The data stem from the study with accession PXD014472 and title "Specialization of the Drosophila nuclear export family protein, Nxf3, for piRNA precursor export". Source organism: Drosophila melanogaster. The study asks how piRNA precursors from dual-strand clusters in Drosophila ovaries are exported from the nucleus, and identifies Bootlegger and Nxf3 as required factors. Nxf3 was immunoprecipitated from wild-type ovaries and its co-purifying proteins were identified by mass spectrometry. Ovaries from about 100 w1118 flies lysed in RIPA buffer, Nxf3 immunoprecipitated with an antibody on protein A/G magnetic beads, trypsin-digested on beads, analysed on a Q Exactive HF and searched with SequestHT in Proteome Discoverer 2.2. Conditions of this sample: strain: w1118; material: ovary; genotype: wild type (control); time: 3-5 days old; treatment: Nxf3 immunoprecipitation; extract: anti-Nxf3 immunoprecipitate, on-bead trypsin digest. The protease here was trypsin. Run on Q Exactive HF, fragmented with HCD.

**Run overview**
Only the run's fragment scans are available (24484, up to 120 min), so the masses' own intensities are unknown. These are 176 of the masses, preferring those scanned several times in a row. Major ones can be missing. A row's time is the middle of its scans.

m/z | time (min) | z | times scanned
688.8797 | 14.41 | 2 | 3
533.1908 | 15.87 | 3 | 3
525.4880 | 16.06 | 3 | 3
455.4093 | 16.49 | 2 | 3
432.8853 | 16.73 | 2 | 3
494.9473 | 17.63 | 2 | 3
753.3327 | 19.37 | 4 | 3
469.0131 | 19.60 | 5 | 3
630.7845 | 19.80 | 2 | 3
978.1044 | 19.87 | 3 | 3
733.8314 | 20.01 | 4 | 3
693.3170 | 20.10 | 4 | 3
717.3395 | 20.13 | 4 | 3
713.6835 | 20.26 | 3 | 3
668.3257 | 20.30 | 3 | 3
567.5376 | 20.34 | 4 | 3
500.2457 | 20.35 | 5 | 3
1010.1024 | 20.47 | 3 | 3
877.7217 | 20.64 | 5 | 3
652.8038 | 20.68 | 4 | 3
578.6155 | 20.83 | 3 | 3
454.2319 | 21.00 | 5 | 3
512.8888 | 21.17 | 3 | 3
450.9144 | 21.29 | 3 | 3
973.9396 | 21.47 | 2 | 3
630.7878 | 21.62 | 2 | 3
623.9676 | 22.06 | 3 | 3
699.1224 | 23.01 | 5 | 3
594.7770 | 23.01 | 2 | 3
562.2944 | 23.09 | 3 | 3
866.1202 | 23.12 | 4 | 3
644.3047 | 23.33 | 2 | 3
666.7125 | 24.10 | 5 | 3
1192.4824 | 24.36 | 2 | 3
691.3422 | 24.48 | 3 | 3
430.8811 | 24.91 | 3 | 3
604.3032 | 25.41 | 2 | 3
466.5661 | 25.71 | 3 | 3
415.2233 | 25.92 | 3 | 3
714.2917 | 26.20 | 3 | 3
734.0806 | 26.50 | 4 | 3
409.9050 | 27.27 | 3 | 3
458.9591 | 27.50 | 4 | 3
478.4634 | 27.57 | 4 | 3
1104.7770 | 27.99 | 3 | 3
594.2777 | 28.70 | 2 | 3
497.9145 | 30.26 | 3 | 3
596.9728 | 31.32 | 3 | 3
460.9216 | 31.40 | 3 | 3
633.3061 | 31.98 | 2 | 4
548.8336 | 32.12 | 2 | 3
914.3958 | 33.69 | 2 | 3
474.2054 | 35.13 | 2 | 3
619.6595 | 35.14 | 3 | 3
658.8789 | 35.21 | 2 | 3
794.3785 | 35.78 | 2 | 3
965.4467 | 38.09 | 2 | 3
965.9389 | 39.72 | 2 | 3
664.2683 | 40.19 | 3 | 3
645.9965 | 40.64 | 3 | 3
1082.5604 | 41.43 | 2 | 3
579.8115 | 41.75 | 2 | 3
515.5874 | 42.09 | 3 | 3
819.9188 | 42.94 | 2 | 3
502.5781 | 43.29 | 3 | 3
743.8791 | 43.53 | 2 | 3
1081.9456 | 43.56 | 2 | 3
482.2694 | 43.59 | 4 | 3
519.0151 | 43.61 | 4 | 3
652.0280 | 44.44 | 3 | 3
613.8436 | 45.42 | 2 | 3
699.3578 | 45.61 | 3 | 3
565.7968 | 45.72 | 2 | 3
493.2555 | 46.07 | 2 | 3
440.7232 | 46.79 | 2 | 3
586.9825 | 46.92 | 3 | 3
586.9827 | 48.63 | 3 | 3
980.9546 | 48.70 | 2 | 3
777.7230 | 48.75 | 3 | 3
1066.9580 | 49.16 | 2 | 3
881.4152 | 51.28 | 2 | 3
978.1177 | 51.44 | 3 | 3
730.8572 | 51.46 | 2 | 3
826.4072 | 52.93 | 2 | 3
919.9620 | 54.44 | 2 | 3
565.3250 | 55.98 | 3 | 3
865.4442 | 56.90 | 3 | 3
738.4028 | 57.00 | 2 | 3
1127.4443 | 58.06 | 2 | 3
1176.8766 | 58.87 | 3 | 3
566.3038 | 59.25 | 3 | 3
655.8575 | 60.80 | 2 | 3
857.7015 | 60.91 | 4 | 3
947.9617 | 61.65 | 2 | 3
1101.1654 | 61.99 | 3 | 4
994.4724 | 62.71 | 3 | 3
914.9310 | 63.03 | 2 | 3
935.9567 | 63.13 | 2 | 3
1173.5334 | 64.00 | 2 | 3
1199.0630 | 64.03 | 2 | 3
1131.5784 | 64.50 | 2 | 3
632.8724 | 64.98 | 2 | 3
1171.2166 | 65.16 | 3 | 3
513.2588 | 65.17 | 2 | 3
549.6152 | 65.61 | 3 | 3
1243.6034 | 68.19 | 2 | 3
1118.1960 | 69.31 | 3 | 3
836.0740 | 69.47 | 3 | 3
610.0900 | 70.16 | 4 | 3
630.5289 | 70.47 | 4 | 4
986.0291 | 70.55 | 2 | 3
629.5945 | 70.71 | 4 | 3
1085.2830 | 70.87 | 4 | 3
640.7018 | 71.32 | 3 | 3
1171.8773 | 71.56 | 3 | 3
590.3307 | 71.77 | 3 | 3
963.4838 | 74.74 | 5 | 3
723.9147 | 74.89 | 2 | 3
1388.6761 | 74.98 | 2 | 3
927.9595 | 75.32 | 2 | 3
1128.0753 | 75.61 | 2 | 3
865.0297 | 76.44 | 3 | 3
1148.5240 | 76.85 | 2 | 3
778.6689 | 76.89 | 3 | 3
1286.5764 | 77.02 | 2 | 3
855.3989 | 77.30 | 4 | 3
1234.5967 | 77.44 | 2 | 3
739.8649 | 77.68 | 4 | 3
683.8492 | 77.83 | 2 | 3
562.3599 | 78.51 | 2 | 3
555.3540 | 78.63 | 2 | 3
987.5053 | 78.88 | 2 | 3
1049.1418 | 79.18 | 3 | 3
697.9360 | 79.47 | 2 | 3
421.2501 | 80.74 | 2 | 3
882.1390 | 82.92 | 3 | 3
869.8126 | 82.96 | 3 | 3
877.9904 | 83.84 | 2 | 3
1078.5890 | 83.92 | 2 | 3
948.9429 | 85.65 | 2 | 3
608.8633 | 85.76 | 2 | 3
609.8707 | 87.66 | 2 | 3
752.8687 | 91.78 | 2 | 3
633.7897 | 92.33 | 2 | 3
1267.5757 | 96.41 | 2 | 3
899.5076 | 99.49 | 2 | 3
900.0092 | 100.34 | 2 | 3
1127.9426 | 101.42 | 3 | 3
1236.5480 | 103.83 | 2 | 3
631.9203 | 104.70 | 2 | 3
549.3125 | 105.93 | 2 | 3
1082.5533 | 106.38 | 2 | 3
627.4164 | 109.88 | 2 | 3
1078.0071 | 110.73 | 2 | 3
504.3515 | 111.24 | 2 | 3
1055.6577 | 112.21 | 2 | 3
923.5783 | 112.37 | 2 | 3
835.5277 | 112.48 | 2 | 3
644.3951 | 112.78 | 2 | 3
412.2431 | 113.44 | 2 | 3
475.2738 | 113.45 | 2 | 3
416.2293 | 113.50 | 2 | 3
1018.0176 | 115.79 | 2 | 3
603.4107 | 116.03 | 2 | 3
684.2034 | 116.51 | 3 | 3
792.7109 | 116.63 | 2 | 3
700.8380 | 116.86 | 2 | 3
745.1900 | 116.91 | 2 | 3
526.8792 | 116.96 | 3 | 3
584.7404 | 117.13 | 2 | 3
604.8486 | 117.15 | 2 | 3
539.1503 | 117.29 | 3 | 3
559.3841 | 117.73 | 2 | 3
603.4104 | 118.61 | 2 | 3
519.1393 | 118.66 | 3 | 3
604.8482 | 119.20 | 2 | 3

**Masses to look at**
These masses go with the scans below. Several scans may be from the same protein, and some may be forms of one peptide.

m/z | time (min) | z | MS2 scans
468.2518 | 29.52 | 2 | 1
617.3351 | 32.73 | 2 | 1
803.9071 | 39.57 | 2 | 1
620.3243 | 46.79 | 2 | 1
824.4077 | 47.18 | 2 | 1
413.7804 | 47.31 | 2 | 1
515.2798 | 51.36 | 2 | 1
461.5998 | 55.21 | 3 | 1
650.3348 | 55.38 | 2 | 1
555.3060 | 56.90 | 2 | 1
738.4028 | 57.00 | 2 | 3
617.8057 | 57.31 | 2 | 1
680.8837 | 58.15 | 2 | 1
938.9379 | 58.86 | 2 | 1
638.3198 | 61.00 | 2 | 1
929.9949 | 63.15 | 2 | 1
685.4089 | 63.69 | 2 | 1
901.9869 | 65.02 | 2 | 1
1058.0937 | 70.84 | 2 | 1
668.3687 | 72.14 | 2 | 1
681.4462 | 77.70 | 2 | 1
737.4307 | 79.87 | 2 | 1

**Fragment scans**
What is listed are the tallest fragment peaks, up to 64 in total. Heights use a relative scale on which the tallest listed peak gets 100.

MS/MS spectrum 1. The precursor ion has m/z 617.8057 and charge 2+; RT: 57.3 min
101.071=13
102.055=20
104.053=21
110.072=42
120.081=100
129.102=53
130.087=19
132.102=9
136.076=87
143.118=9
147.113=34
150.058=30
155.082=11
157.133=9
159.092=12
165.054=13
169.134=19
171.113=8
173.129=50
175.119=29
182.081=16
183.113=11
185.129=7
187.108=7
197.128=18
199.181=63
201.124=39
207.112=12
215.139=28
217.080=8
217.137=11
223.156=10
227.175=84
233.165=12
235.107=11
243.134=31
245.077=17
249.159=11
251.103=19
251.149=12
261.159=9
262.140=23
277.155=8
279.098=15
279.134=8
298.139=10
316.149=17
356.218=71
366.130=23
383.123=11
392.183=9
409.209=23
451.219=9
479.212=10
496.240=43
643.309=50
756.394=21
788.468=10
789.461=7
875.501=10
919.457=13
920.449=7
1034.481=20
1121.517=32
Annotation: [(147.11, "y1+"), (262.14, "y2+"), (409.21, "y3+"), (496.24, "y4+"), (643.31, "y5+"), (756.39, "y6+"), (919.46, "y7+"), (1034.48, "y8+"), (1121.52, "y9+"), (201.12, "b2+"), (316.15, "b3+"), (479.21, "b4+"), (129.10, "y1-H2O+"), (130.09, "y1-NH3+"), (392.18, "y3-NH3+"), (183.11, "b2-H2O+"), (298.14, "b3-H2O+"), (173.13, "a2+"), (451.22, "a4+"), (207.11, "int(FS-CO)"), (233.17, "int(IF-CO)"), (235.11, "int(FS)"), (249.16, "int(YI-CO)"), (251.10, "int(DY-CO)"), (261.16, "int(IF)"), (277.16, "int(YI)"), (279.10, "int(DY)"), (366.13, "int(SDY)"), (120.08, "F immonium"), (136.08, "Y immonium")]
Shortlist:
1. ISDYIFSFDK, probability 0.99
From: Probable arginine--tRNA ligase, cytoplasmic (ArgRS, Q9VXN4)

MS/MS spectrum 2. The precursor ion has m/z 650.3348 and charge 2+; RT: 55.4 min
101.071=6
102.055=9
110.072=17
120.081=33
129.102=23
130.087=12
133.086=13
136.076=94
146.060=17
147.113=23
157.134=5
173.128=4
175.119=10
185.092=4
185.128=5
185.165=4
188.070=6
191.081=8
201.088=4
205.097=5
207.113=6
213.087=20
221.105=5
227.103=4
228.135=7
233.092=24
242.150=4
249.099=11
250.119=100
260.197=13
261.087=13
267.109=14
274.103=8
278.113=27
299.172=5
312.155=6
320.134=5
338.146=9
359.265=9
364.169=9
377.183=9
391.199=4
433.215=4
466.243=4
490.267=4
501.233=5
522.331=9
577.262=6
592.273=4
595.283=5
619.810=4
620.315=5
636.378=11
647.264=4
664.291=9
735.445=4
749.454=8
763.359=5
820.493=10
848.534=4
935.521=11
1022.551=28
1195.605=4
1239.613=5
Annotation: [(147.11, "y1+"), (260.20, "y2+"), (359.27, "y3+"), (522.33, "y4+"), (636.38, "y5+"), (749.45, "y6+"), (820.49, "y7+"), (935.52, "y8+"), (1022.55, "y9+"), (278.11, "b2+"), (664.29, "b6+"), (129.10, "y1-H2O+"), (130.09, "y1-NH3+"), (261.09, "b2-NH3+"), (647.26, "b6-NH3+"), (250.12, "a2+"), (157.13, "int(AL-CO)"), (185.13, "int(AL)"), (228.14, "int(LN)"), (274.10, "int(SDA)"), (299.17, "int(ALN)"), (377.18, "int(NYV)"), (391.20, "int(LNY)"), (490.27, "int(LNYV)"), (136.08, "Y immonium")]
Shortlist:
1. NYSDALNYVLK, probability 0.99
From: LP07472p (SKI3, Q6NNB2)

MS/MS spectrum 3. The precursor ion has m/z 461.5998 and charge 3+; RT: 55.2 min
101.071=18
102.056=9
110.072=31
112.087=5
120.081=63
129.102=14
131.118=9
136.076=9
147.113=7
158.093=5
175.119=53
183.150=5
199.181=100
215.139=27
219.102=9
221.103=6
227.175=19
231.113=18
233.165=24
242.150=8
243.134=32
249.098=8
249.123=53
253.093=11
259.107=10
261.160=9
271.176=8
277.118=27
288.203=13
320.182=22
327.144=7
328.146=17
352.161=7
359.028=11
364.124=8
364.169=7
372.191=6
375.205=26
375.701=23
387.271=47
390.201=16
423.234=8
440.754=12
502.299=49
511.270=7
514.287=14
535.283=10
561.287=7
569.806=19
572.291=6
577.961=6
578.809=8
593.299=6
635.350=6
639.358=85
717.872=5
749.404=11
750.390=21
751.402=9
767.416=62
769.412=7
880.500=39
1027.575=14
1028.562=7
Annotation: [(175.12, "y1+"), (288.20, "y2+"), (387.27, "y3+"), (502.30, "y4+"), (639.36, "y5+"), (320.18, "y5++"), (767.42, "y6+"), (880.50, "y7+"), (440.75, "y7++"), (1027.58, "y8+"), (514.29, "y8++"), (578.81, "y9++"), (635.35, "y10++"), (227.18, "b2+"), (158.09, "y1-NH3+"), (271.18, "y2-NH3+"), (749.40, "y6-H2O+"), (750.39, "y6-NH3+"), (375.21, "y6-H2O++"), (375.70, "y6-NH3++"), (569.81, "y9-H2O++"), (199.18, "a2+"), (215.14, "int(LE-CO)"), (233.17, "int(FL-CO)"), (242.15, "int(LQ)"), (243.13, "int(LE)"), (249.12, "int(EF-CO)"), (253.09, "int(HD)"), (259.11, "int(EF-H2O)"), (261.16, "int(FL)"), (277.12, "int(EF)"), (352.16, "int(HDV)"), (372.19, "int(LEF-H2O)"), (390.20, "int(LEF)"), (101.07, "Q immonium"), (102.06, "E immonium"), (110.07, "H immonium"), (112.09, "R-NH3 immonium"), (120.08, "F immonium")]
Shortlist:
1. LLEFLQHDVIR, probability 0.99
From: Probable arginine--tRNA ligase, cytoplasmic (ArgRS, Q9VXN4)

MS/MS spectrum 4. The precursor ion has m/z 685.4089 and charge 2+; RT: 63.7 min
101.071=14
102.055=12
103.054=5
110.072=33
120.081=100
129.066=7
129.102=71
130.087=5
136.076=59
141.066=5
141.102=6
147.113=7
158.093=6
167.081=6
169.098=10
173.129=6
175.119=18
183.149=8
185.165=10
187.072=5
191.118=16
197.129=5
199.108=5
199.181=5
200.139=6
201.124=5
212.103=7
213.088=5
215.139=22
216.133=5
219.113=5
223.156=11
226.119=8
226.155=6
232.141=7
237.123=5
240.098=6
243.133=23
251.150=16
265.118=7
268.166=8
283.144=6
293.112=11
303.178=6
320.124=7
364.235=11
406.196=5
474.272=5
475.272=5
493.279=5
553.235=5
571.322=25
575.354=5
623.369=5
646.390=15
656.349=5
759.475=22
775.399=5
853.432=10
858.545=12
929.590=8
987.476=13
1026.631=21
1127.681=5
Annotation: [(175.12, "y1+"), (575.35, "y5+"), (646.39, "y6+"), (759.48, "y7+"), (858.55, "y8+"), (929.59, "y9+"), (1026.63, "y10+"), (1127.68, "y11+"), (243.13, "b2+"), (158.09, "y1-NH3+"), (215.14, "a2+"), (102.06, "E immonium")]
Shortlist:
1. LETPAVLALSSLR, probability 0.99
From: Nucleolar pre-ribosomal-associated protein 1 (Dmel\CG12499, Q9VD07)

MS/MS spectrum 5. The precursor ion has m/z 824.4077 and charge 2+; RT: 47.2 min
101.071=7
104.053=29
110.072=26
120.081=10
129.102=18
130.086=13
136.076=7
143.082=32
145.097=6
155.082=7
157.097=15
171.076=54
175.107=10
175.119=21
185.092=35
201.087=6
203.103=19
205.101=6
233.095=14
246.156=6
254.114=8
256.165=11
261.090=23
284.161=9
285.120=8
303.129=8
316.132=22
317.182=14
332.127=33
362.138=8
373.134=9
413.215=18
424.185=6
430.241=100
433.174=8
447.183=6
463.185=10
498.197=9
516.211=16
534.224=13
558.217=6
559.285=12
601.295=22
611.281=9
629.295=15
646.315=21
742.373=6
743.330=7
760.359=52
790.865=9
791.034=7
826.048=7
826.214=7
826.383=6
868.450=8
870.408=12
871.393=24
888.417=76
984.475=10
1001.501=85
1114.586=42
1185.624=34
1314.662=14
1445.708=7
Annotation: [(175.12, "y1+"), (246.16, "y2+"), (430.24, "y4+"), (559.29, "y5+"), (646.32, "y6+"), (760.36, "y7+"), (888.42, "y8+"), (1001.50, "y9+"), (1114.59, "y10+"), (1185.62, "y11+"), (1314.66, "y12+"), (1445.71, "y13+"), (203.10, "b2+"), (463.19, "b4+"), (534.22, "b5+"), (413.22, "y4-NH3+"), (743.33, "y7-NH3+"), (870.41, "y8-H2O+"), (871.39, "y8-NH3+"), (185.09, "b2-H2O+"), (316.13, "b3-H2O+"), (516.21, "b5-H2O+"), (629.30, "b6-H2O+"), (742.37, "b7-H2O+"), (984.48, "b9-H2O+"), (175.11, "a2+"), (201.09, "int(EA)"), (205.10, "int(TM-CO)"), (233.10, "int(TM)"), (261.09, "int(ME)"), (332.13, "int(MEA)"), (362.14, "int(TME)"), (433.17, "int(TMEA)"), (101.07, "Q immonium"), (104.05, "M immonium")]
Shortlist:
1. TTMEALLQNSEPSAR, probability 0.99
From: LP07472p (SKI3, Q6NNB2)

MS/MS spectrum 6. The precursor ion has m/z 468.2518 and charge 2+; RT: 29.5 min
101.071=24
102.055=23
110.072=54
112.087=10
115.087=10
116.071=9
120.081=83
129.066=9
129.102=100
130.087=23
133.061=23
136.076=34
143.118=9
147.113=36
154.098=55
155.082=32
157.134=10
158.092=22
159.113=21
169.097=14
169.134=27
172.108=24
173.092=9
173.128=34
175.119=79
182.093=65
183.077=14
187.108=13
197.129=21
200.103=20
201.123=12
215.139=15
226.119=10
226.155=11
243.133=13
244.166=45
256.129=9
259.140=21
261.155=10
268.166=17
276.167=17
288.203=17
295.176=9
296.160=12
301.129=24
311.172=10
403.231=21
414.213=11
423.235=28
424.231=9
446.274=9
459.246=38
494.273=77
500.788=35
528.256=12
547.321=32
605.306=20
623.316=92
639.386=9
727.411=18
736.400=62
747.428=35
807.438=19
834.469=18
Annotation: [(175.12, "y1+"), (276.17, "y2+"), (423.24, "y3+"), (494.27, "y4+"), (623.32, "y5+"), (736.40, "y6+"), (807.44, "y7+"), (200.10, "b2+"), (158.09, "y1-NH3+"), (259.14, "y2-NH3+"), (605.31, "y5-H2O+"), (182.09, "b2-H2O+"), (183.08, "b2-NH3+"), (295.18, "b3-H2O+"), (296.16, "b3-NH3+"), (101.07, "a1+"), (172.11, "a2+"), (459.25, "precursor-H2O++"), (215.14, "int(IE-CO)"), (243.13, "int(IE)"), (102.06, "E immonium"), (112.09, "R-NH3 immonium"), (120.08, "F immonium")]
Shortlist:
1. QAIEAFTR, probability 0.99
From: LP07472p (SKI3, Q6NNB2)

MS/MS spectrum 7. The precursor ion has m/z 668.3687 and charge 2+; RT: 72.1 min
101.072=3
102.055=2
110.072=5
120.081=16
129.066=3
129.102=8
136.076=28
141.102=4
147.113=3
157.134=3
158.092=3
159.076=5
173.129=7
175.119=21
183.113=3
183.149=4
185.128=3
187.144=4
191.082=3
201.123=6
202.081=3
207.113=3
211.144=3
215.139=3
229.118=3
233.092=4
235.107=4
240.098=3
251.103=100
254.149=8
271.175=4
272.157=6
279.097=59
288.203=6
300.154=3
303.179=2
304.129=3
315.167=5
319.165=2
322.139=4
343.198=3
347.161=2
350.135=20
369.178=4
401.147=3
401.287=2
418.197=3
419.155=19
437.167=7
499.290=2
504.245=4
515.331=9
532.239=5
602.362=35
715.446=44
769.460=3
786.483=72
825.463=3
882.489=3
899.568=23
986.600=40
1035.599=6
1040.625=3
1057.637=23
Annotation: [(175.12, "y1+"), (288.20, "y2+"), (401.29, "y3+"), (515.33, "y4+"), (602.36, "y5+"), (715.45, "y6+"), (786.48, "y7+"), (899.57, "y8+"), (986.60, "y9+"), (1057.64, "y10+"), (279.10, "b2+"), (350.14, "b3+"), (437.17, "b4+"), (158.09, "y1-NH3+"), (271.18, "y2-NH3+"), (769.46, "y7-NH3+"), (419.16, "b4-H2O+"), (532.24, "b5-H2O+"), (251.10, "a2+"), (322.14, "a3+"), (157.13, "int(LA-CO)"), (159.08, "int(AS)"), (173.13, "int(SL-CO)"), (183.11, "int(SL-H2O)"), (185.13, "int(LA)"), (201.12, "int(SL)"), (202.08, "int(SN)"), (207.11, "int(YA-CO)"), (235.11, "int(YA)"), (315.17, "int(LSN)"), (343.20, "int(ASLA)"), (136.08, "Y immonium")]
Shortlist:
1. DYASLALSNLLR, probability 0.99
From: Probable arginine--tRNA ligase, cytoplasmic (ArgRS, Q9VXN4)

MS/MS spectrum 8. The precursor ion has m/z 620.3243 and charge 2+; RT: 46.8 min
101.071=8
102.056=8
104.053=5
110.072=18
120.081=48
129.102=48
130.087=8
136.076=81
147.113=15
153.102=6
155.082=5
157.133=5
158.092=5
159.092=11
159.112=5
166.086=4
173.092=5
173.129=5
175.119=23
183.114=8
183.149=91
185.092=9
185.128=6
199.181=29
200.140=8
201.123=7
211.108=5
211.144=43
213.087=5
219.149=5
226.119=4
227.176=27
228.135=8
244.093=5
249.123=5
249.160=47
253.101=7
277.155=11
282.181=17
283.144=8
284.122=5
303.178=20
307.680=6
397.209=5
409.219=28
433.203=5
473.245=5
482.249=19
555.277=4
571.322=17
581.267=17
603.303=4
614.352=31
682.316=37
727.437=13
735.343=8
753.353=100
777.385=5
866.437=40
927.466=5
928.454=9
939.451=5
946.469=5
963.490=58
Annotation: [(175.12, "y1+"), (409.22, "y3+"), (581.27, "y5+"), (682.32, "y6+"), (753.35, "y7+"), (866.44, "y8+"), (963.49, "y9+"), (482.25, "y9++"), (277.16, "b2+"), (158.09, "y1-NH3+"), (735.34, "y7-H2O+"), (946.47, "y9-NH3+"), (473.25, "y9-H2O++"), (249.16, "a2+"), (155.08, "int(AT-H2O)"), (157.13, "int(LA-CO)"), (173.09, "int(AT)"), (183.15, "int(PL-CO)"), (185.13, "int(LA)"), (211.14, "int(PL)"), (282.18, "int(PLA)"), (555.28, "int(PLATGD)"), (120.08, "F immonium"), (136.08, "Y immonium")]
Shortlist:
1. LYPLATGDFSR, probability 0.99
From: LP07472p (SKI3, Q6NNB2)

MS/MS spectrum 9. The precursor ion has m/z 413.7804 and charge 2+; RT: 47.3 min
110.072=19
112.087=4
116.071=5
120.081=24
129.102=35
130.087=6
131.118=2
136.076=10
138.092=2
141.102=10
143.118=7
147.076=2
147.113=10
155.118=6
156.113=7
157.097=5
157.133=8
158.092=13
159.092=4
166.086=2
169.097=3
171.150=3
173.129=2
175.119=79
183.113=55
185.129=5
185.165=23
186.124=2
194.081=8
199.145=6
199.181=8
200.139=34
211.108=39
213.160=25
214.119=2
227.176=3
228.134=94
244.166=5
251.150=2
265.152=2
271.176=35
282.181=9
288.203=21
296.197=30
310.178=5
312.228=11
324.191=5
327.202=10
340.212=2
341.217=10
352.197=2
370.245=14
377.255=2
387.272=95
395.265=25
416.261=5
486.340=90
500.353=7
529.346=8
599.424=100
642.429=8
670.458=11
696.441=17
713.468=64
Annotation: [(175.12, "y1+"), (288.20, "y2+"), (387.27, "y3+"), (486.34, "y4+"), (599.42, "y5+"), (713.47, "y6+"), (228.13, "b2+"), (341.22, "b3+"), (158.09, "y1-NH3+"), (271.18, "y2-NH3+"), (370.25, "y3-NH3+"), (696.44, "y6-NH3+"), (211.11, "b2-NH3+"), (324.19, "b3-NH3+"), (200.14, "a2+"), (171.15, "int(VV-CO)"), (185.17, "int(LV-CO)"), (199.15, "int(VV)"), (213.16, "int(LV)"), (312.23, "int(LVV)"), (327.20, "int(NLV)"), (112.09, "R-NH3 immonium")]
Shortlist:
1. LNLVVLR, probability 0.99
From: Polychaetoid, isoform O (pyd, A0A0B4K6Y7)

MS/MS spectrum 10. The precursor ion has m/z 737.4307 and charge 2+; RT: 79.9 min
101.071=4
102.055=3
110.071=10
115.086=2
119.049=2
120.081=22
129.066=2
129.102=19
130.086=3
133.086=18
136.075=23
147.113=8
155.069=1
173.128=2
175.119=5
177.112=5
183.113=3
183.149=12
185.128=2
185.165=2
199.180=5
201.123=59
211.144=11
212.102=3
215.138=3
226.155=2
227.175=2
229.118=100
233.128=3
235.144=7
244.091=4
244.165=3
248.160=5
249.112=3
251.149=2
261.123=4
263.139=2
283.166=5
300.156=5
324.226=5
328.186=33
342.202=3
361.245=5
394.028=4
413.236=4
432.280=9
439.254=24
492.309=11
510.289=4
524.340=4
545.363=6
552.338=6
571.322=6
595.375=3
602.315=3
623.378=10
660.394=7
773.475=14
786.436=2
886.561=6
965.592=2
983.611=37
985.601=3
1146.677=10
Annotation: [(147.11, "y1+"), (248.16, "y2+"), (361.25, "y3+"), (432.28, "y4+"), (545.36, "y5+"), (660.39, "y6+"), (773.48, "y7+"), (886.56, "y8+"), (983.61, "y9+"), (492.31, "y9++"), (1146.68, "y10+"), (623.38, "y11++"), (229.12, "b2+"), (328.19, "b3+"), (129.10, "y1-H2O+"), (130.09, "y1-NH3+"), (965.59, "y9-H2O+"), (201.12, "a2+"), (183.15, "int(PL-CO)"), (185.13, "int(IA)"), (199.18, "int(LL-CO)"), (211.14, "int(PL)"), (215.14, "int(LT)"), (227.18, "int(LL)"), (233.13, "int(YP-CO)"), (235.14, "int(VY-CO)"), (261.12, "int(YP)"), (263.14, "int(VY)"), (300.16, "int(DIA)"), (324.23, "int(PLL)"), (342.20, "int(LLD)"), (413.24, "int(LDIA)"), (439.25, "int(PLLD)"), (552.34, "int(PLLDI)"), (136.08, "Y immonium")]
Shortlist:
1. DLVYPLLDIALTK, probability 0.99
From: Nucleolar pre-ribosomal-associated protein 1 (Dmel\CG12499, Q9VD07)

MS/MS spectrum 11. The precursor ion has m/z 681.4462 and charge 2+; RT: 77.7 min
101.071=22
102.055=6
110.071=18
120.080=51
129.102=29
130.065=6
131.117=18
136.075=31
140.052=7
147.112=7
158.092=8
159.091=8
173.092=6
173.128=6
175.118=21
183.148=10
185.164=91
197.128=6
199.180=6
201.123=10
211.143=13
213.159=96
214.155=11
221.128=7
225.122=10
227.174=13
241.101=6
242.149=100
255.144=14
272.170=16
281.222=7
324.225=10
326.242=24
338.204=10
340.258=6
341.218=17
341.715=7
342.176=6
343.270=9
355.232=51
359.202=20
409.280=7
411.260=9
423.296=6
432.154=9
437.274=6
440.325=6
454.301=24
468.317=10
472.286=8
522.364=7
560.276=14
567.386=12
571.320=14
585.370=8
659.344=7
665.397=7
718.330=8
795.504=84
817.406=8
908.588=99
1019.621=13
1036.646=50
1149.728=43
Annotation: [(175.12, "y1+"), (272.17, "y2+"), (359.20, "y3+"), (472.29, "y4+"), (585.37, "y5+"), (341.72, "y6++"), (795.50, "y7+"), (908.59, "y8+"), (1036.65, "y9+"), (1149.73, "y10+"), (213.16, "b2+"), (326.24, "b3+"), (454.30, "b4+"), (567.39, "b5+"), (158.09, "y1-NH3+"), (255.14, "y2-NH3+"), (342.18, "y3-NH3+"), (665.40, "y6-NH3+"), (1019.62, "y9-NH3+"), (437.27, "b4-NH3+"), (185.16, "a2+"), (173.13, "int(LS-CO)"), (183.15, "int(LP-CO)"), (199.18, "int(LL-CO)"), (201.12, "int(LS)"), (211.14, "int(LP)"), (214.16, "int(LQ-CO)"), (227.17, "int(LL)"), (242.15, "int(LQ)"), (324.23, "int(LLP)"), (341.22, "int(VLQ)"), (355.23, "int(LQL)"), (411.26, "int(PLLS)"), (468.32, "int(LQLL)"), (101.07, "Q immonium")]
Shortlist:
1. LVLQLLPLLSPR, probability 0.99
From: Nucleolar pre-ribosomal-associated protein 1 (Dmel\CG12499, Q9VD07)

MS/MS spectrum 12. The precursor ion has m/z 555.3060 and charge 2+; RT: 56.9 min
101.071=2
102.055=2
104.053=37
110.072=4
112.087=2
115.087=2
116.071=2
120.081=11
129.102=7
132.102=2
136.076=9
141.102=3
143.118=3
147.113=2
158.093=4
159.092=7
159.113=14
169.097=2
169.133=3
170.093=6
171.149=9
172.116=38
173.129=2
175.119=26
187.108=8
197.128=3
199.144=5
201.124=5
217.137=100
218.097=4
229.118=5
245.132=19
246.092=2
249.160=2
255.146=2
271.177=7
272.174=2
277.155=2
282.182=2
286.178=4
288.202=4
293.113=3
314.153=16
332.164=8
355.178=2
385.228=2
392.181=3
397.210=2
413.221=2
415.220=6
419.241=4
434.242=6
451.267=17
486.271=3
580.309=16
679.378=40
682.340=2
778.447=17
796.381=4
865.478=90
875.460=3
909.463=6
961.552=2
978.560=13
Annotation: [(175.12, "y1+"), (288.20, "y2+"), (451.27, "y3+"), (580.31, "y4+"), (679.38, "y5+"), (778.45, "y6+"), (865.48, "y7+"), (978.56, "y8+"), (245.13, "b2+"), (332.16, "b3+"), (158.09, "y1-NH3+"), (271.18, "y2-NH3+"), (434.24, "y3-NH3+"), (314.15, "b3-H2O+"), (413.22, "b4-H2O+"), (217.14, "a2+"), (159.11, "int(SV-CO)"), (169.10, "int(SV-H2O)"), (171.15, "int(VV-CO)"), (173.13, "int(LS-CO)"), (187.11, "int(SV)"), (199.14, "int(VV)"), (201.12, "int(LS)"), (229.12, "int(VE)"), (249.16, "int(YL-CO)"), (277.16, "int(YL)"), (286.18, "int(SVV)"), (293.11, "int(EY)"), (392.18, "int(VEY)"), (415.22, "int(SVVE)"), (102.06, "E immonium"), (104.05, "M immonium"), (112.09, "R-NH3 immonium"), (136.08, "Y immonium")]
Shortlist:
1. MLSVVEYLR, probability 0.99
From: Probable arginine--tRNA ligase, cytoplasmic (ArgRS, Q9VXN4)

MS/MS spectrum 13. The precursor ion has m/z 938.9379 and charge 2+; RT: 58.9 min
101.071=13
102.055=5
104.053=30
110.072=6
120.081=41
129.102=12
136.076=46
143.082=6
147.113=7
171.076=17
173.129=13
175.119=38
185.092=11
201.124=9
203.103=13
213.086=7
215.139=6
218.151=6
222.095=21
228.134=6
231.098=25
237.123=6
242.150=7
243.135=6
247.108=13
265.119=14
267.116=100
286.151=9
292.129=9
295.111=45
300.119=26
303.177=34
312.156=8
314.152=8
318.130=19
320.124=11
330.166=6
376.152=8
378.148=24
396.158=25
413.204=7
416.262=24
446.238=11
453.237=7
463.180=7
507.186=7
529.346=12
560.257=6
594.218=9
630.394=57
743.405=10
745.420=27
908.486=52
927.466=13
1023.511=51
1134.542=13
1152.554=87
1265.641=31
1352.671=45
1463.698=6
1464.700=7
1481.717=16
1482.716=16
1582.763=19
Annotation: [(175.12, "y1+"), (303.18, "y2+"), (416.26, "y3+"), (529.35, "y4+"), (630.39, "y5+"), (745.42, "y6+"), (908.49, "y7+"), (1023.51, "y8+"), (1152.55, "y9+"), (1265.64, "y10+"), (1352.67, "y11+"), (1481.72, "y12+"), (1582.76, "y13+"), (295.11, "b2+"), (396.16, "b3+"), (286.15, "y2-NH3+"), (1134.54, "y9-H2O+"), (1463.70, "y12-H2O+"), (378.15, "b3-H2O+"), (507.19, "b4-H2O+"), (594.22, "b5-H2O+"), (267.12, "a2+"), (173.13, "int(SI-CO)"), (201.12, "int(SI)"), (203.10, "int(TE-CO)"), (213.09, "int(TE-H2O)"), (215.14, "int(TL)"), (231.10, "int(TE)"), (237.12, "int(YT-CO)"), (242.15, "int(LQ)"), (243.14, "int(IE)"), (247.11, "int(YT-H2O)"), (265.12, "int(YT)"), (300.12, "int(TES-H2O)"), (312.16, "int(ESI-H2O)"), (318.13, "int(TES)"), (330.17, "int(ESI)"), (101.07, "Q immonium"), (102.06, "E immonium"), (104.05, "M immonium"), (136.08, "Y immonium"), (1464.70, "y12-H2O+ M+1"), (1482.72, "y12+ M+1")]
Shortlist:
1. MYTESIEDYDTLLQR, probability 0.99
From: LP07472p (SKI3, Q6NNB2)

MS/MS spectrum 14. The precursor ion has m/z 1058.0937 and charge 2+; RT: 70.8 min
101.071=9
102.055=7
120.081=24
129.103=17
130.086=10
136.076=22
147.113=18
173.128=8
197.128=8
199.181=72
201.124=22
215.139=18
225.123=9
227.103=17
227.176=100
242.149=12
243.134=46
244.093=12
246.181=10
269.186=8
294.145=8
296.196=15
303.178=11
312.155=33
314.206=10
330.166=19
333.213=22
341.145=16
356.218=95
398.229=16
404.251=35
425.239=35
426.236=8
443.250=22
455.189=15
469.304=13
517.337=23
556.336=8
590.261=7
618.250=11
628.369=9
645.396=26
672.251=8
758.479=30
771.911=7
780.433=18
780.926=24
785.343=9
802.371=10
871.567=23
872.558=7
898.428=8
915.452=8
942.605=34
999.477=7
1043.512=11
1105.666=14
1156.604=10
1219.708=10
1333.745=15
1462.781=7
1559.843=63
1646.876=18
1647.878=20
Annotation: [(147.11, "y1+"), (246.18, "y2+"), (333.21, "y3+"), (404.25, "y4+"), (517.34, "y5+"), (645.40, "y6+"), (758.48, "y7+"), (871.57, "y8+"), (942.61, "y9+"), (1105.67, "y10+"), (1219.71, "y11+"), (1333.75, "y12+"), (1462.78, "y13+"), (1559.84, "y14+"), (780.43, "y14++"), (1646.88, "y15+"), (227.18, "b2+"), (356.22, "b3+"), (469.30, "b4+"), (556.34, "b5+"), (129.10, "y1-H2O+"), (130.09, "y1-NH3+"), (628.37, "y6-NH3+"), (771.91, "y14-NH3++"), (199.18, "a2+"), (173.13, "int(LS-CO)"), (201.12, "int(LS)"), (215.14, "int(LE-CO)"), (225.12, "int(LE-H2O)"), (227.10, "int(PE)"), (242.15, "int(LQ)"), (243.13, "int(LE)"), (244.09, "int(EN)"), (312.16, "int(ELS-H2O)"), (330.17, "int(ELS)"), (341.15, "int(PEN)"), (443.25, "int(LELS)"), (455.19, "int(PENN)"), (618.25, "int(PENNY)"), (101.07, "Q immonium"), (102.06, "E immonium"), (136.08, "Y immonium"), (1647.88, "y15+ M+1")]
Shortlist:
1. ILELSPENNYALLQIASVK, probability 0.99
From: LP07472p (SKI3, Q6NNB2)

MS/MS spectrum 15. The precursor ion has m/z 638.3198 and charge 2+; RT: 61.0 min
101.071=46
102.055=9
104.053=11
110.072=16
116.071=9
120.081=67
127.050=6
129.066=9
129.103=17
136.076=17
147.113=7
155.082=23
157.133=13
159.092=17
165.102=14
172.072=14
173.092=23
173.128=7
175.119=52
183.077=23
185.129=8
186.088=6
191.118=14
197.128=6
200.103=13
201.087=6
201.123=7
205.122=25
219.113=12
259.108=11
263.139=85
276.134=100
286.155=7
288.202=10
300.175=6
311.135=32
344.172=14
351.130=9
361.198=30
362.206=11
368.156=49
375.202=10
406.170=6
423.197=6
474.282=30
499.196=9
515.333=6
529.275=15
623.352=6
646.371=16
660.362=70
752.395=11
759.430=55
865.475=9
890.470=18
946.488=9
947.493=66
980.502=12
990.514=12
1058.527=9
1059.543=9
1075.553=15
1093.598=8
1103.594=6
Annotation: [(175.12, "y1+"), (361.20, "y2+"), (474.28, "y3+"), (660.36, "y4+"), (759.43, "y5+"), (890.47, "y6+"), (947.49, "y7+"), (1075.55, "y8+"), (201.09, "b2+"), (344.17, "y2-NH3+"), (1058.53, "y8-NH3+"), (183.08, "b2-H2O+"), (311.14, "b3-H2O+"), (368.16, "b4-H2O+"), (499.20, "b5-H2O+"), (102.06, "a1+"), (173.09, "a2+"), (186.09, "int(QG)"), (200.10, "int(AQ)"), (286.16, "int(VW)"), (101.07, "Q immonium"), (104.05, "M immonium"), (159.09, "W immonium")]
Shortlist:
1. EAQGMVWLWR, probability 0.99
From: LP07472p (SKI3, Q6NNB2)

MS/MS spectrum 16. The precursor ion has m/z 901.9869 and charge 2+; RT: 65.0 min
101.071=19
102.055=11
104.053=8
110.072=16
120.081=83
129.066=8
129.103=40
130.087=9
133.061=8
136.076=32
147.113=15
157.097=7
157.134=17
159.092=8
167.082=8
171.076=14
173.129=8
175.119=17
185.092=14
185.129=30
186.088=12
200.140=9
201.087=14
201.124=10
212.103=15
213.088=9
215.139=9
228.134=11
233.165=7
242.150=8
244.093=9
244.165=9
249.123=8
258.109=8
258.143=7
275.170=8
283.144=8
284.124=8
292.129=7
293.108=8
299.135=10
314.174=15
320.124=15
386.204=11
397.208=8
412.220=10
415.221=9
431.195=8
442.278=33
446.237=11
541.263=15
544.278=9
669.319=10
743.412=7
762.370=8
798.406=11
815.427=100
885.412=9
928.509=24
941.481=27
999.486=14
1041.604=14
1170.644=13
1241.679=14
Annotation: [(147.11, "y1+"), (275.17, "y2+"), (815.43, "y7+"), (928.51, "y8+"), (1041.60, "y9+"), (1170.64, "y10+"), (1241.68, "y11+"), (185.13, "b2+"), (314.17, "b3+"), (415.22, "b4+"), (762.37, "b7+"), (129.10, "y1-H2O+"), (130.09, "y1-NH3+"), (258.14, "y2-NH3+"), (386.20, "y3-H2O+"), (798.41, "y7-NH3+"), (397.21, "b4-H2O+"), (544.28, "b5-H2O+"), (157.13, "a2+"), (157.10, "int(PS-CO)"), (167.08, "int(PS-H2O)"), (185.09, "int(PS)"), (200.14, "int(NL-CO)"), (201.09, "int(AE)"), (228.13, "int(NL)"), (249.12, "int(TF)"), (258.11, "int(EQ)"), (299.14, "int(PSN)"), (412.22, "int(LPSN)"), (541.26, "int(PSNLE)"), (669.32, "int(PSNLEQ)"), (101.07, "Q immonium"), (102.06, "E immonium"), (120.08, "F immonium")]
Shortlist:
1. LAETFAELLPSNLEQK, probability 0.99
From: Nucleolar pre-ribosomal-associated protein 1 (Dmel\CG12499, Q9VD07)

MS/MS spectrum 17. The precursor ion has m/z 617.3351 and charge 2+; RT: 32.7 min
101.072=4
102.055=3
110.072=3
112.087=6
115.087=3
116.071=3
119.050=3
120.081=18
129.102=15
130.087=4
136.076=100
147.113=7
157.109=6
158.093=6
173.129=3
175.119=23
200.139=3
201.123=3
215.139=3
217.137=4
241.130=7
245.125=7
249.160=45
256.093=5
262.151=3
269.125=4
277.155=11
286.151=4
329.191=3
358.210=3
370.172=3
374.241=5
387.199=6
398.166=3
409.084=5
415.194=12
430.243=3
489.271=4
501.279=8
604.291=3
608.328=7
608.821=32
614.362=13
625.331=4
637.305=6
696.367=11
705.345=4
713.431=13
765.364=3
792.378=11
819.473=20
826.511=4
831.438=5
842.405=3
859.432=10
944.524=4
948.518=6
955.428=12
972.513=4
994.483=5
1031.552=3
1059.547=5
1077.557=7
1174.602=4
Annotation: [(175.12, "y1+"), (262.15, "y2+"), (819.47, "y7+"), (948.52, "y8+"), (1077.56, "y9+"), (286.15, "b2+"), (415.19, "b3+"), (625.33, "b5+"), (696.37, "b6+"), (859.43, "b7+"), (972.51, "b8+"), (1059.55, "b9+"), (157.11, "y1-H2O+"), (158.09, "y1-NH3+"), (245.13, "y2-NH3+"), (358.21, "y3-NH3+"), (269.13, "b2-NH3+"), (398.17, "b3-NH3+"), (842.41, "b7-NH3+"), (387.20, "a3+"), (831.44, "a7+"), (944.52, "a8+"), (1031.55, "a9+"), (608.33, "precursor-H2O++"), (608.82, "precursor-NH3++"), (173.13, "int(LS-CO)"), (201.12, "int(LS)"), (102.06, "E immonium"), (112.09, "R-NH3 immonium"), (136.08, "Y immonium")]
Shortlist:
1. REEPIAYLSR, probability 0.99
From: LP07472p (SKI3, Q6NNB2)
Probable second peptide in the scan: YLYSTDDNIK, 2+, precursor 616.30. Ions: y1+ 147.11, b2+ 277.16, y3+ 374.24, y4+ 489.27, y5+ 604.29, y6+ 705.35, y7+ 792.38

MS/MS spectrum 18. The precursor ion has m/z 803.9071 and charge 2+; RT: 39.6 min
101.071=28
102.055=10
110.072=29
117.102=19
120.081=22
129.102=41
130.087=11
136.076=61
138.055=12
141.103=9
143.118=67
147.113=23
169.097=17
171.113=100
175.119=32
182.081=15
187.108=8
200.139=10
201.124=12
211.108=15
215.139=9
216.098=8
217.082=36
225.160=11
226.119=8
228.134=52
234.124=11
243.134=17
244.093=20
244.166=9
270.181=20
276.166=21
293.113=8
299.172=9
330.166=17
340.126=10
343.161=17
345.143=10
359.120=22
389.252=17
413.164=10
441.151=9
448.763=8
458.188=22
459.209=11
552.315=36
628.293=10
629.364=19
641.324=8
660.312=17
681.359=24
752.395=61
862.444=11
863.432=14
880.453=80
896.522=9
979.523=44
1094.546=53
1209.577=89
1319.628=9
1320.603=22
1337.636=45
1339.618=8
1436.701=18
Annotation: [(175.12, "y1+"), (276.17, "y2+"), (389.25, "y3+"), (552.32, "y4+"), (681.36, "y5+"), (752.40, "y6+"), (880.45, "y7+"), (979.52, "y8+"), (1094.55, "y9+"), (1209.58, "y10+"), (1337.64, "y11+"), (1436.70, "y12+"), (171.11, "b2+"), (270.18, "b3+"), (628.29, "b6+"), (862.44, "y7-H2O+"), (863.43, "y7-NH3+"), (1319.63, "y11-H2O+"), (1320.60, "y11-NH3+"), (660.31, "y11-H2O++"), (143.12, "a2+"), (200.14, "int(VQ-CO)"), (215.14, "int(IT)"), (216.10, "int(QD-CO)"), (228.13, "int(VQ)"), (244.09, "int(QD)"), (293.11, "int(EY)"), (299.17, "int(VQA)"), (343.16, "int(VQD)"), (359.12, "int(QDD)"), (458.19, "int(VQDD)"), (101.07, "Q immonium"), (102.06, "E immonium"), (136.08, "Y immonium")]
Shortlist:
1. AVVQDDVQAEYITR, probability 0.99
From: Polychaetoid, isoform O (pyd, A0A0B4K6Y7)

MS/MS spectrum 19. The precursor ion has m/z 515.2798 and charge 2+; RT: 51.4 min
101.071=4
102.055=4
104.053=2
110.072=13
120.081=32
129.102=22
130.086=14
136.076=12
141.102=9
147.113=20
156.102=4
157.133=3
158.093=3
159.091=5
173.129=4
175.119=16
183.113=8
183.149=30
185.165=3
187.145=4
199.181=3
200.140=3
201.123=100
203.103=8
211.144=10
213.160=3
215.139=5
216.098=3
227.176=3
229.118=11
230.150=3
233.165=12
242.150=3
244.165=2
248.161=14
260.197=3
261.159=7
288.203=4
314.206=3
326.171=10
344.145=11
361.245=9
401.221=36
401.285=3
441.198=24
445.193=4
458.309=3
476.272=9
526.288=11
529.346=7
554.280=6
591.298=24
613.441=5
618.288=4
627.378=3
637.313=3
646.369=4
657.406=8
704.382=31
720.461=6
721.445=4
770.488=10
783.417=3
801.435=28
Annotation: [(147.11, "y1+"), (248.16, "y2+"), (361.25, "y3+"), (476.27, "y4+"), (591.30, "y5+"), (704.38, "y6+"), (801.44, "y7+"), (401.22, "y7++"), (229.12, "b2+"), (326.17, "b3+"), (554.28, "b5+"), (129.10, "y1-H2O+"), (130.09, "y1-NH3+"), (230.15, "y2-H2O+"), (783.42, "y7-H2O+"), (201.12, "a2+"), (526.29, "a5+"), (183.15, "int(LP-CO)"), (187.15, "int(LT-CO)"), (211.14, "int(LP)"), (215.14, "int(LT)"), (344.15, "int(LDD)"), (441.20, "int(PLDD)"), (445.19, "int(DDLT)")]
Shortlist:
1. DLPLDDLTK, probability 0.99
From: LP07472p (SKI3, Q6NNB2)

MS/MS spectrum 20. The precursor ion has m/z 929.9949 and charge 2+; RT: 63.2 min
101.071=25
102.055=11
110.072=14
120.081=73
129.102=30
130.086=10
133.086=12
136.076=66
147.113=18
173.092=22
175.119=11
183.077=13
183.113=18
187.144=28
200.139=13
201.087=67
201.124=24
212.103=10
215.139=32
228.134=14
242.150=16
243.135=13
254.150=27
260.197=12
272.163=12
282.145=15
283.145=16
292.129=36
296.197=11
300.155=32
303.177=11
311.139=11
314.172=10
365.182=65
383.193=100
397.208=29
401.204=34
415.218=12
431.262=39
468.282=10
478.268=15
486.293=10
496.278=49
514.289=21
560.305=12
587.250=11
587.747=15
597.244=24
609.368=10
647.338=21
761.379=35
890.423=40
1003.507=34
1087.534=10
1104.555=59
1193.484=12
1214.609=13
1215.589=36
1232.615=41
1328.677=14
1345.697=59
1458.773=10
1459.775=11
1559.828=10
Annotation: [(147.11, "y1+"), (260.20, "y2+"), (431.26, "y4+"), (560.31, "y5+"), (647.34, "y6+"), (761.38, "y7+"), (890.42, "y8+"), (1003.51, "y9+"), (1104.56, "y10+"), (1232.62, "y11+"), (1345.70, "y12+"), (1458.77, "y13+"), (1559.83, "y14+"), (201.09, "b2+"), (300.16, "b3+"), (401.20, "b4+"), (514.29, "b5+"), (129.10, "y1-H2O+"), (130.09, "y1-NH3+"), (1087.53, "y10-NH3+"), (1214.61, "y11-H2O+"), (1215.59, "y11-NH3+"), (1328.68, "y12-NH3+"), (183.08, "b2-H2O+"), (282.15, "b3-H2O+"), (383.19, "b4-H2O+"), (496.28, "b5-H2O+"), (102.06, "a1+"), (173.09, "a2+"), (272.16, "a3+"), (486.29, "a5+"), (183.11, "int(VT-H2O)"), (187.14, "int(TI-CO)"), (200.14, "int(NI-CO)"), (201.12, "int(VT)"), (215.14, "int(TI)"), (228.13, "int(NI)"), (242.15, "int(LQ)"), (243.14, "int(LE)"), (101.07, "Q immonium"), (1459.78, "y13+ M+1")]
Shortlist:
1. EAVTILQTLENSEGNIK, probability 0.99
From: LP07472p (SKI3, Q6NNB2)

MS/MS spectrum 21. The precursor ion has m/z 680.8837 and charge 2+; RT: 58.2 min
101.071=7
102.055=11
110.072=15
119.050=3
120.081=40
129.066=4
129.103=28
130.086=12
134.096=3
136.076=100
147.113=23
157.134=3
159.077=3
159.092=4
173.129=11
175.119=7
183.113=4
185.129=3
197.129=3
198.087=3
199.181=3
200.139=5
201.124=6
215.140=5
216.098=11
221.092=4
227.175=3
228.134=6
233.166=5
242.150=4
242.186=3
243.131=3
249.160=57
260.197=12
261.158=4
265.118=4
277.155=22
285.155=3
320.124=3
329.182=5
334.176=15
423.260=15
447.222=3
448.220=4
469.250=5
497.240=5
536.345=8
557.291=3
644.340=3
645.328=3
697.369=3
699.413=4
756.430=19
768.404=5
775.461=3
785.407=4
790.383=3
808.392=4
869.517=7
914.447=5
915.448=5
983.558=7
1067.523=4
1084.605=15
Annotation: [(147.11, "y1+"), (260.20, "y2+"), (423.26, "y3+"), (536.35, "y4+"), (699.41, "y5+"), (756.43, "y6+"), (869.52, "y7+"), (983.56, "y8+"), (1084.61, "y9+"), (277.16, "b2+"), (129.10, "y1-H2O+"), (130.09, "y1-NH3+"), (242.19, "y2-H2O+"), (644.34, "b6-H2O+"), (645.33, "b6-NH3+"), (808.39, "b7-NH3+"), (249.16, "a2+"), (198.09, "int(TN-H2O)"), (200.14, "int(NL-CO)"), (216.10, "int(TN)"), (221.09, "int(GY)"), (228.13, "int(NL)"), (265.12, "int(YT)"), (285.16, "int(NLG)"), (329.18, "int(TNL)"), (334.18, "int(LGY)"), (448.22, "int(NLGY)"), (497.24, "int(GYLY)"), (136.08, "Y immonium")]
Shortlist:
1. LYTNLGYLYLK, probability 0.99
From: LP07472p (SKI3, Q6NNB2)

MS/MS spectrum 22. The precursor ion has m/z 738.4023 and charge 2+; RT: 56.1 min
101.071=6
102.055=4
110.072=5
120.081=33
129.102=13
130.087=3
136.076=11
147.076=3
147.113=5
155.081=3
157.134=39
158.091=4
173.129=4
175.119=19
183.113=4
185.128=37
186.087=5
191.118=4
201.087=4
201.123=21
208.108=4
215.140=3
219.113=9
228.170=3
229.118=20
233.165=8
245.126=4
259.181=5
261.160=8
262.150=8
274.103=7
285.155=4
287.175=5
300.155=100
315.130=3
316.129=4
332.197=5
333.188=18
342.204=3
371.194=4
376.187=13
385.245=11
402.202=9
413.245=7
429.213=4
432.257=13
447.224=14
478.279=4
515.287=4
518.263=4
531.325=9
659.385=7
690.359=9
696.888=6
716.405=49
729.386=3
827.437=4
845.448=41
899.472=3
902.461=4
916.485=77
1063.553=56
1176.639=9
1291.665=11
Annotation: [(175.12, "y1+"), (262.15, "y2+"), (333.19, "y3+"), (432.26, "y4+"), (531.33, "y5+"), (659.39, "y6+"), (716.41, "y7+"), (845.45, "y8+"), (916.49, "y9+"), (1063.55, "y10+"), (1176.64, "y11+"), (1291.67, "y12+"), (185.13, "b2+"), (300.16, "b3+"), (158.09, "y1-NH3+"), (245.13, "y2-NH3+"), (827.44, "y8-H2O+"), (157.13, "a2+"), (729.39, "precursor-H2O++"), (186.09, "int(GQ)"), (191.12, "int(FA-CO)"), (201.09, "int(AE)"), (201.12, "int(LD-CO)"), (219.11, "int(FA)"), (229.12, "int(LD)"), (233.17, "int(LF-CO)"), (261.16, "int(LF)"), (285.16, "int(GQV)"), (315.13, "int(EGQ)"), (332.20, "int(LFA)"), (342.20, "int(LDL)"), (376.19, "int(DLF)"), (447.22, "int(DLFA)"), (101.07, "Q immonium"), (102.06, "E immonium"), (120.08, "F immonium")]
Shortlist:
1. ALDLFAEGQVVASR, probability 0.99
From: LP07472p (SKI3, Q6NNB2)

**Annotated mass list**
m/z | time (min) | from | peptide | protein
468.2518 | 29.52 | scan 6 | QAIEAFTR | SKI3
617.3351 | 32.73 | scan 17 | REEPIAYLSR | SKI3
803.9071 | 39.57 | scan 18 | AVVQDDVQAEYITR | pyd
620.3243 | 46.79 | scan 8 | LYPLATGDFSR | SKI3
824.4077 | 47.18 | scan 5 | TTMEALLQNSEPSAR | SKI3
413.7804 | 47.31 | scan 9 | LNLVVLR | pyd
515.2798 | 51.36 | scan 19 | DLPLDDLTK | SKI3
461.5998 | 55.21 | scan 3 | LLEFLQHDVIR | ArgRS
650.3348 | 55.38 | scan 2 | NYSDALNYVLK | SKI3
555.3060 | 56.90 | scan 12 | MLSVVEYLR | ArgRS
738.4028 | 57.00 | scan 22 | ALDLFAEGQVVASR | SKI3
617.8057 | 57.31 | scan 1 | ISDYIFSFDK | ArgRS
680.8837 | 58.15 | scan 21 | LYTNLGYLYLK | SKI3
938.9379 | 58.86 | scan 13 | MYTESIEDYDTLLQR | SKI3
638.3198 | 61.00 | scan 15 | EAQGMVWLWR | SKI3
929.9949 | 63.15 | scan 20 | EAVTILQTLENSEGNIK | SKI3
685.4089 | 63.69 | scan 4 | LETPAVLALSSLR | Nucleolar pre-ribosomal-associated protein 1 (Q9VD07)
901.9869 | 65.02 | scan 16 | LAETFAELLPSNLEQK | Nucleolar pre-ribosomal-associated protein 1 (Q9VD07)
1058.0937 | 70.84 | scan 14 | ILELSPENNYALLQIASVK | SKI3
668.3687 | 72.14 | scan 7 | DYASLALSNLLR | ArgRS
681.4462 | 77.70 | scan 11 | LVLQLLPLLSPR | Nucleolar pre-ribosomal-associated protein 1 (Q9VD07)
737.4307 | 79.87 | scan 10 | DLVYPLLDIALTK | Nucleolar pre-ribosomal-associated protein 1 (Q9VD07)

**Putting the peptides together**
- Scans 1, 3, 7 and 12: 4 peptides of Probable arginine--tRNA ligase, cytoplasmic (ArgRS, Q9VXN4). These scans cover residues 174-185, 228-238, 346-354 and 519-528 of its 665 residues.
- Scans 2, 5, 6, 8, 13, 14, 15, 17, 19, 20, 21 and 22: 12 peptides of LP07472p (SKI3, Q6NNB2). These scans cover residues 169-183, 270-283, 345-361, 378-386, 421-431, 449-459, 571-589, 594-608, 658-667, 695-704, 944-951 and 965-975 of its 1233 residues.
- Scans 4, 10, 11 and 16: 4 peptides of Nucleolar pre-ribosomal-associated protein 1 (Dmel\CG12499, Q9VD07). These scans cover residues 1218-1246, 1934-1945 and 2021-2033 of its 2059 residues.
- Scans 9 and 18: 2 peptides of Polychaetoid, isoform O (pyd, A0A0B4K6Y7). These scans cover residues 472-478 and 1192-1205 of its 2395 residues.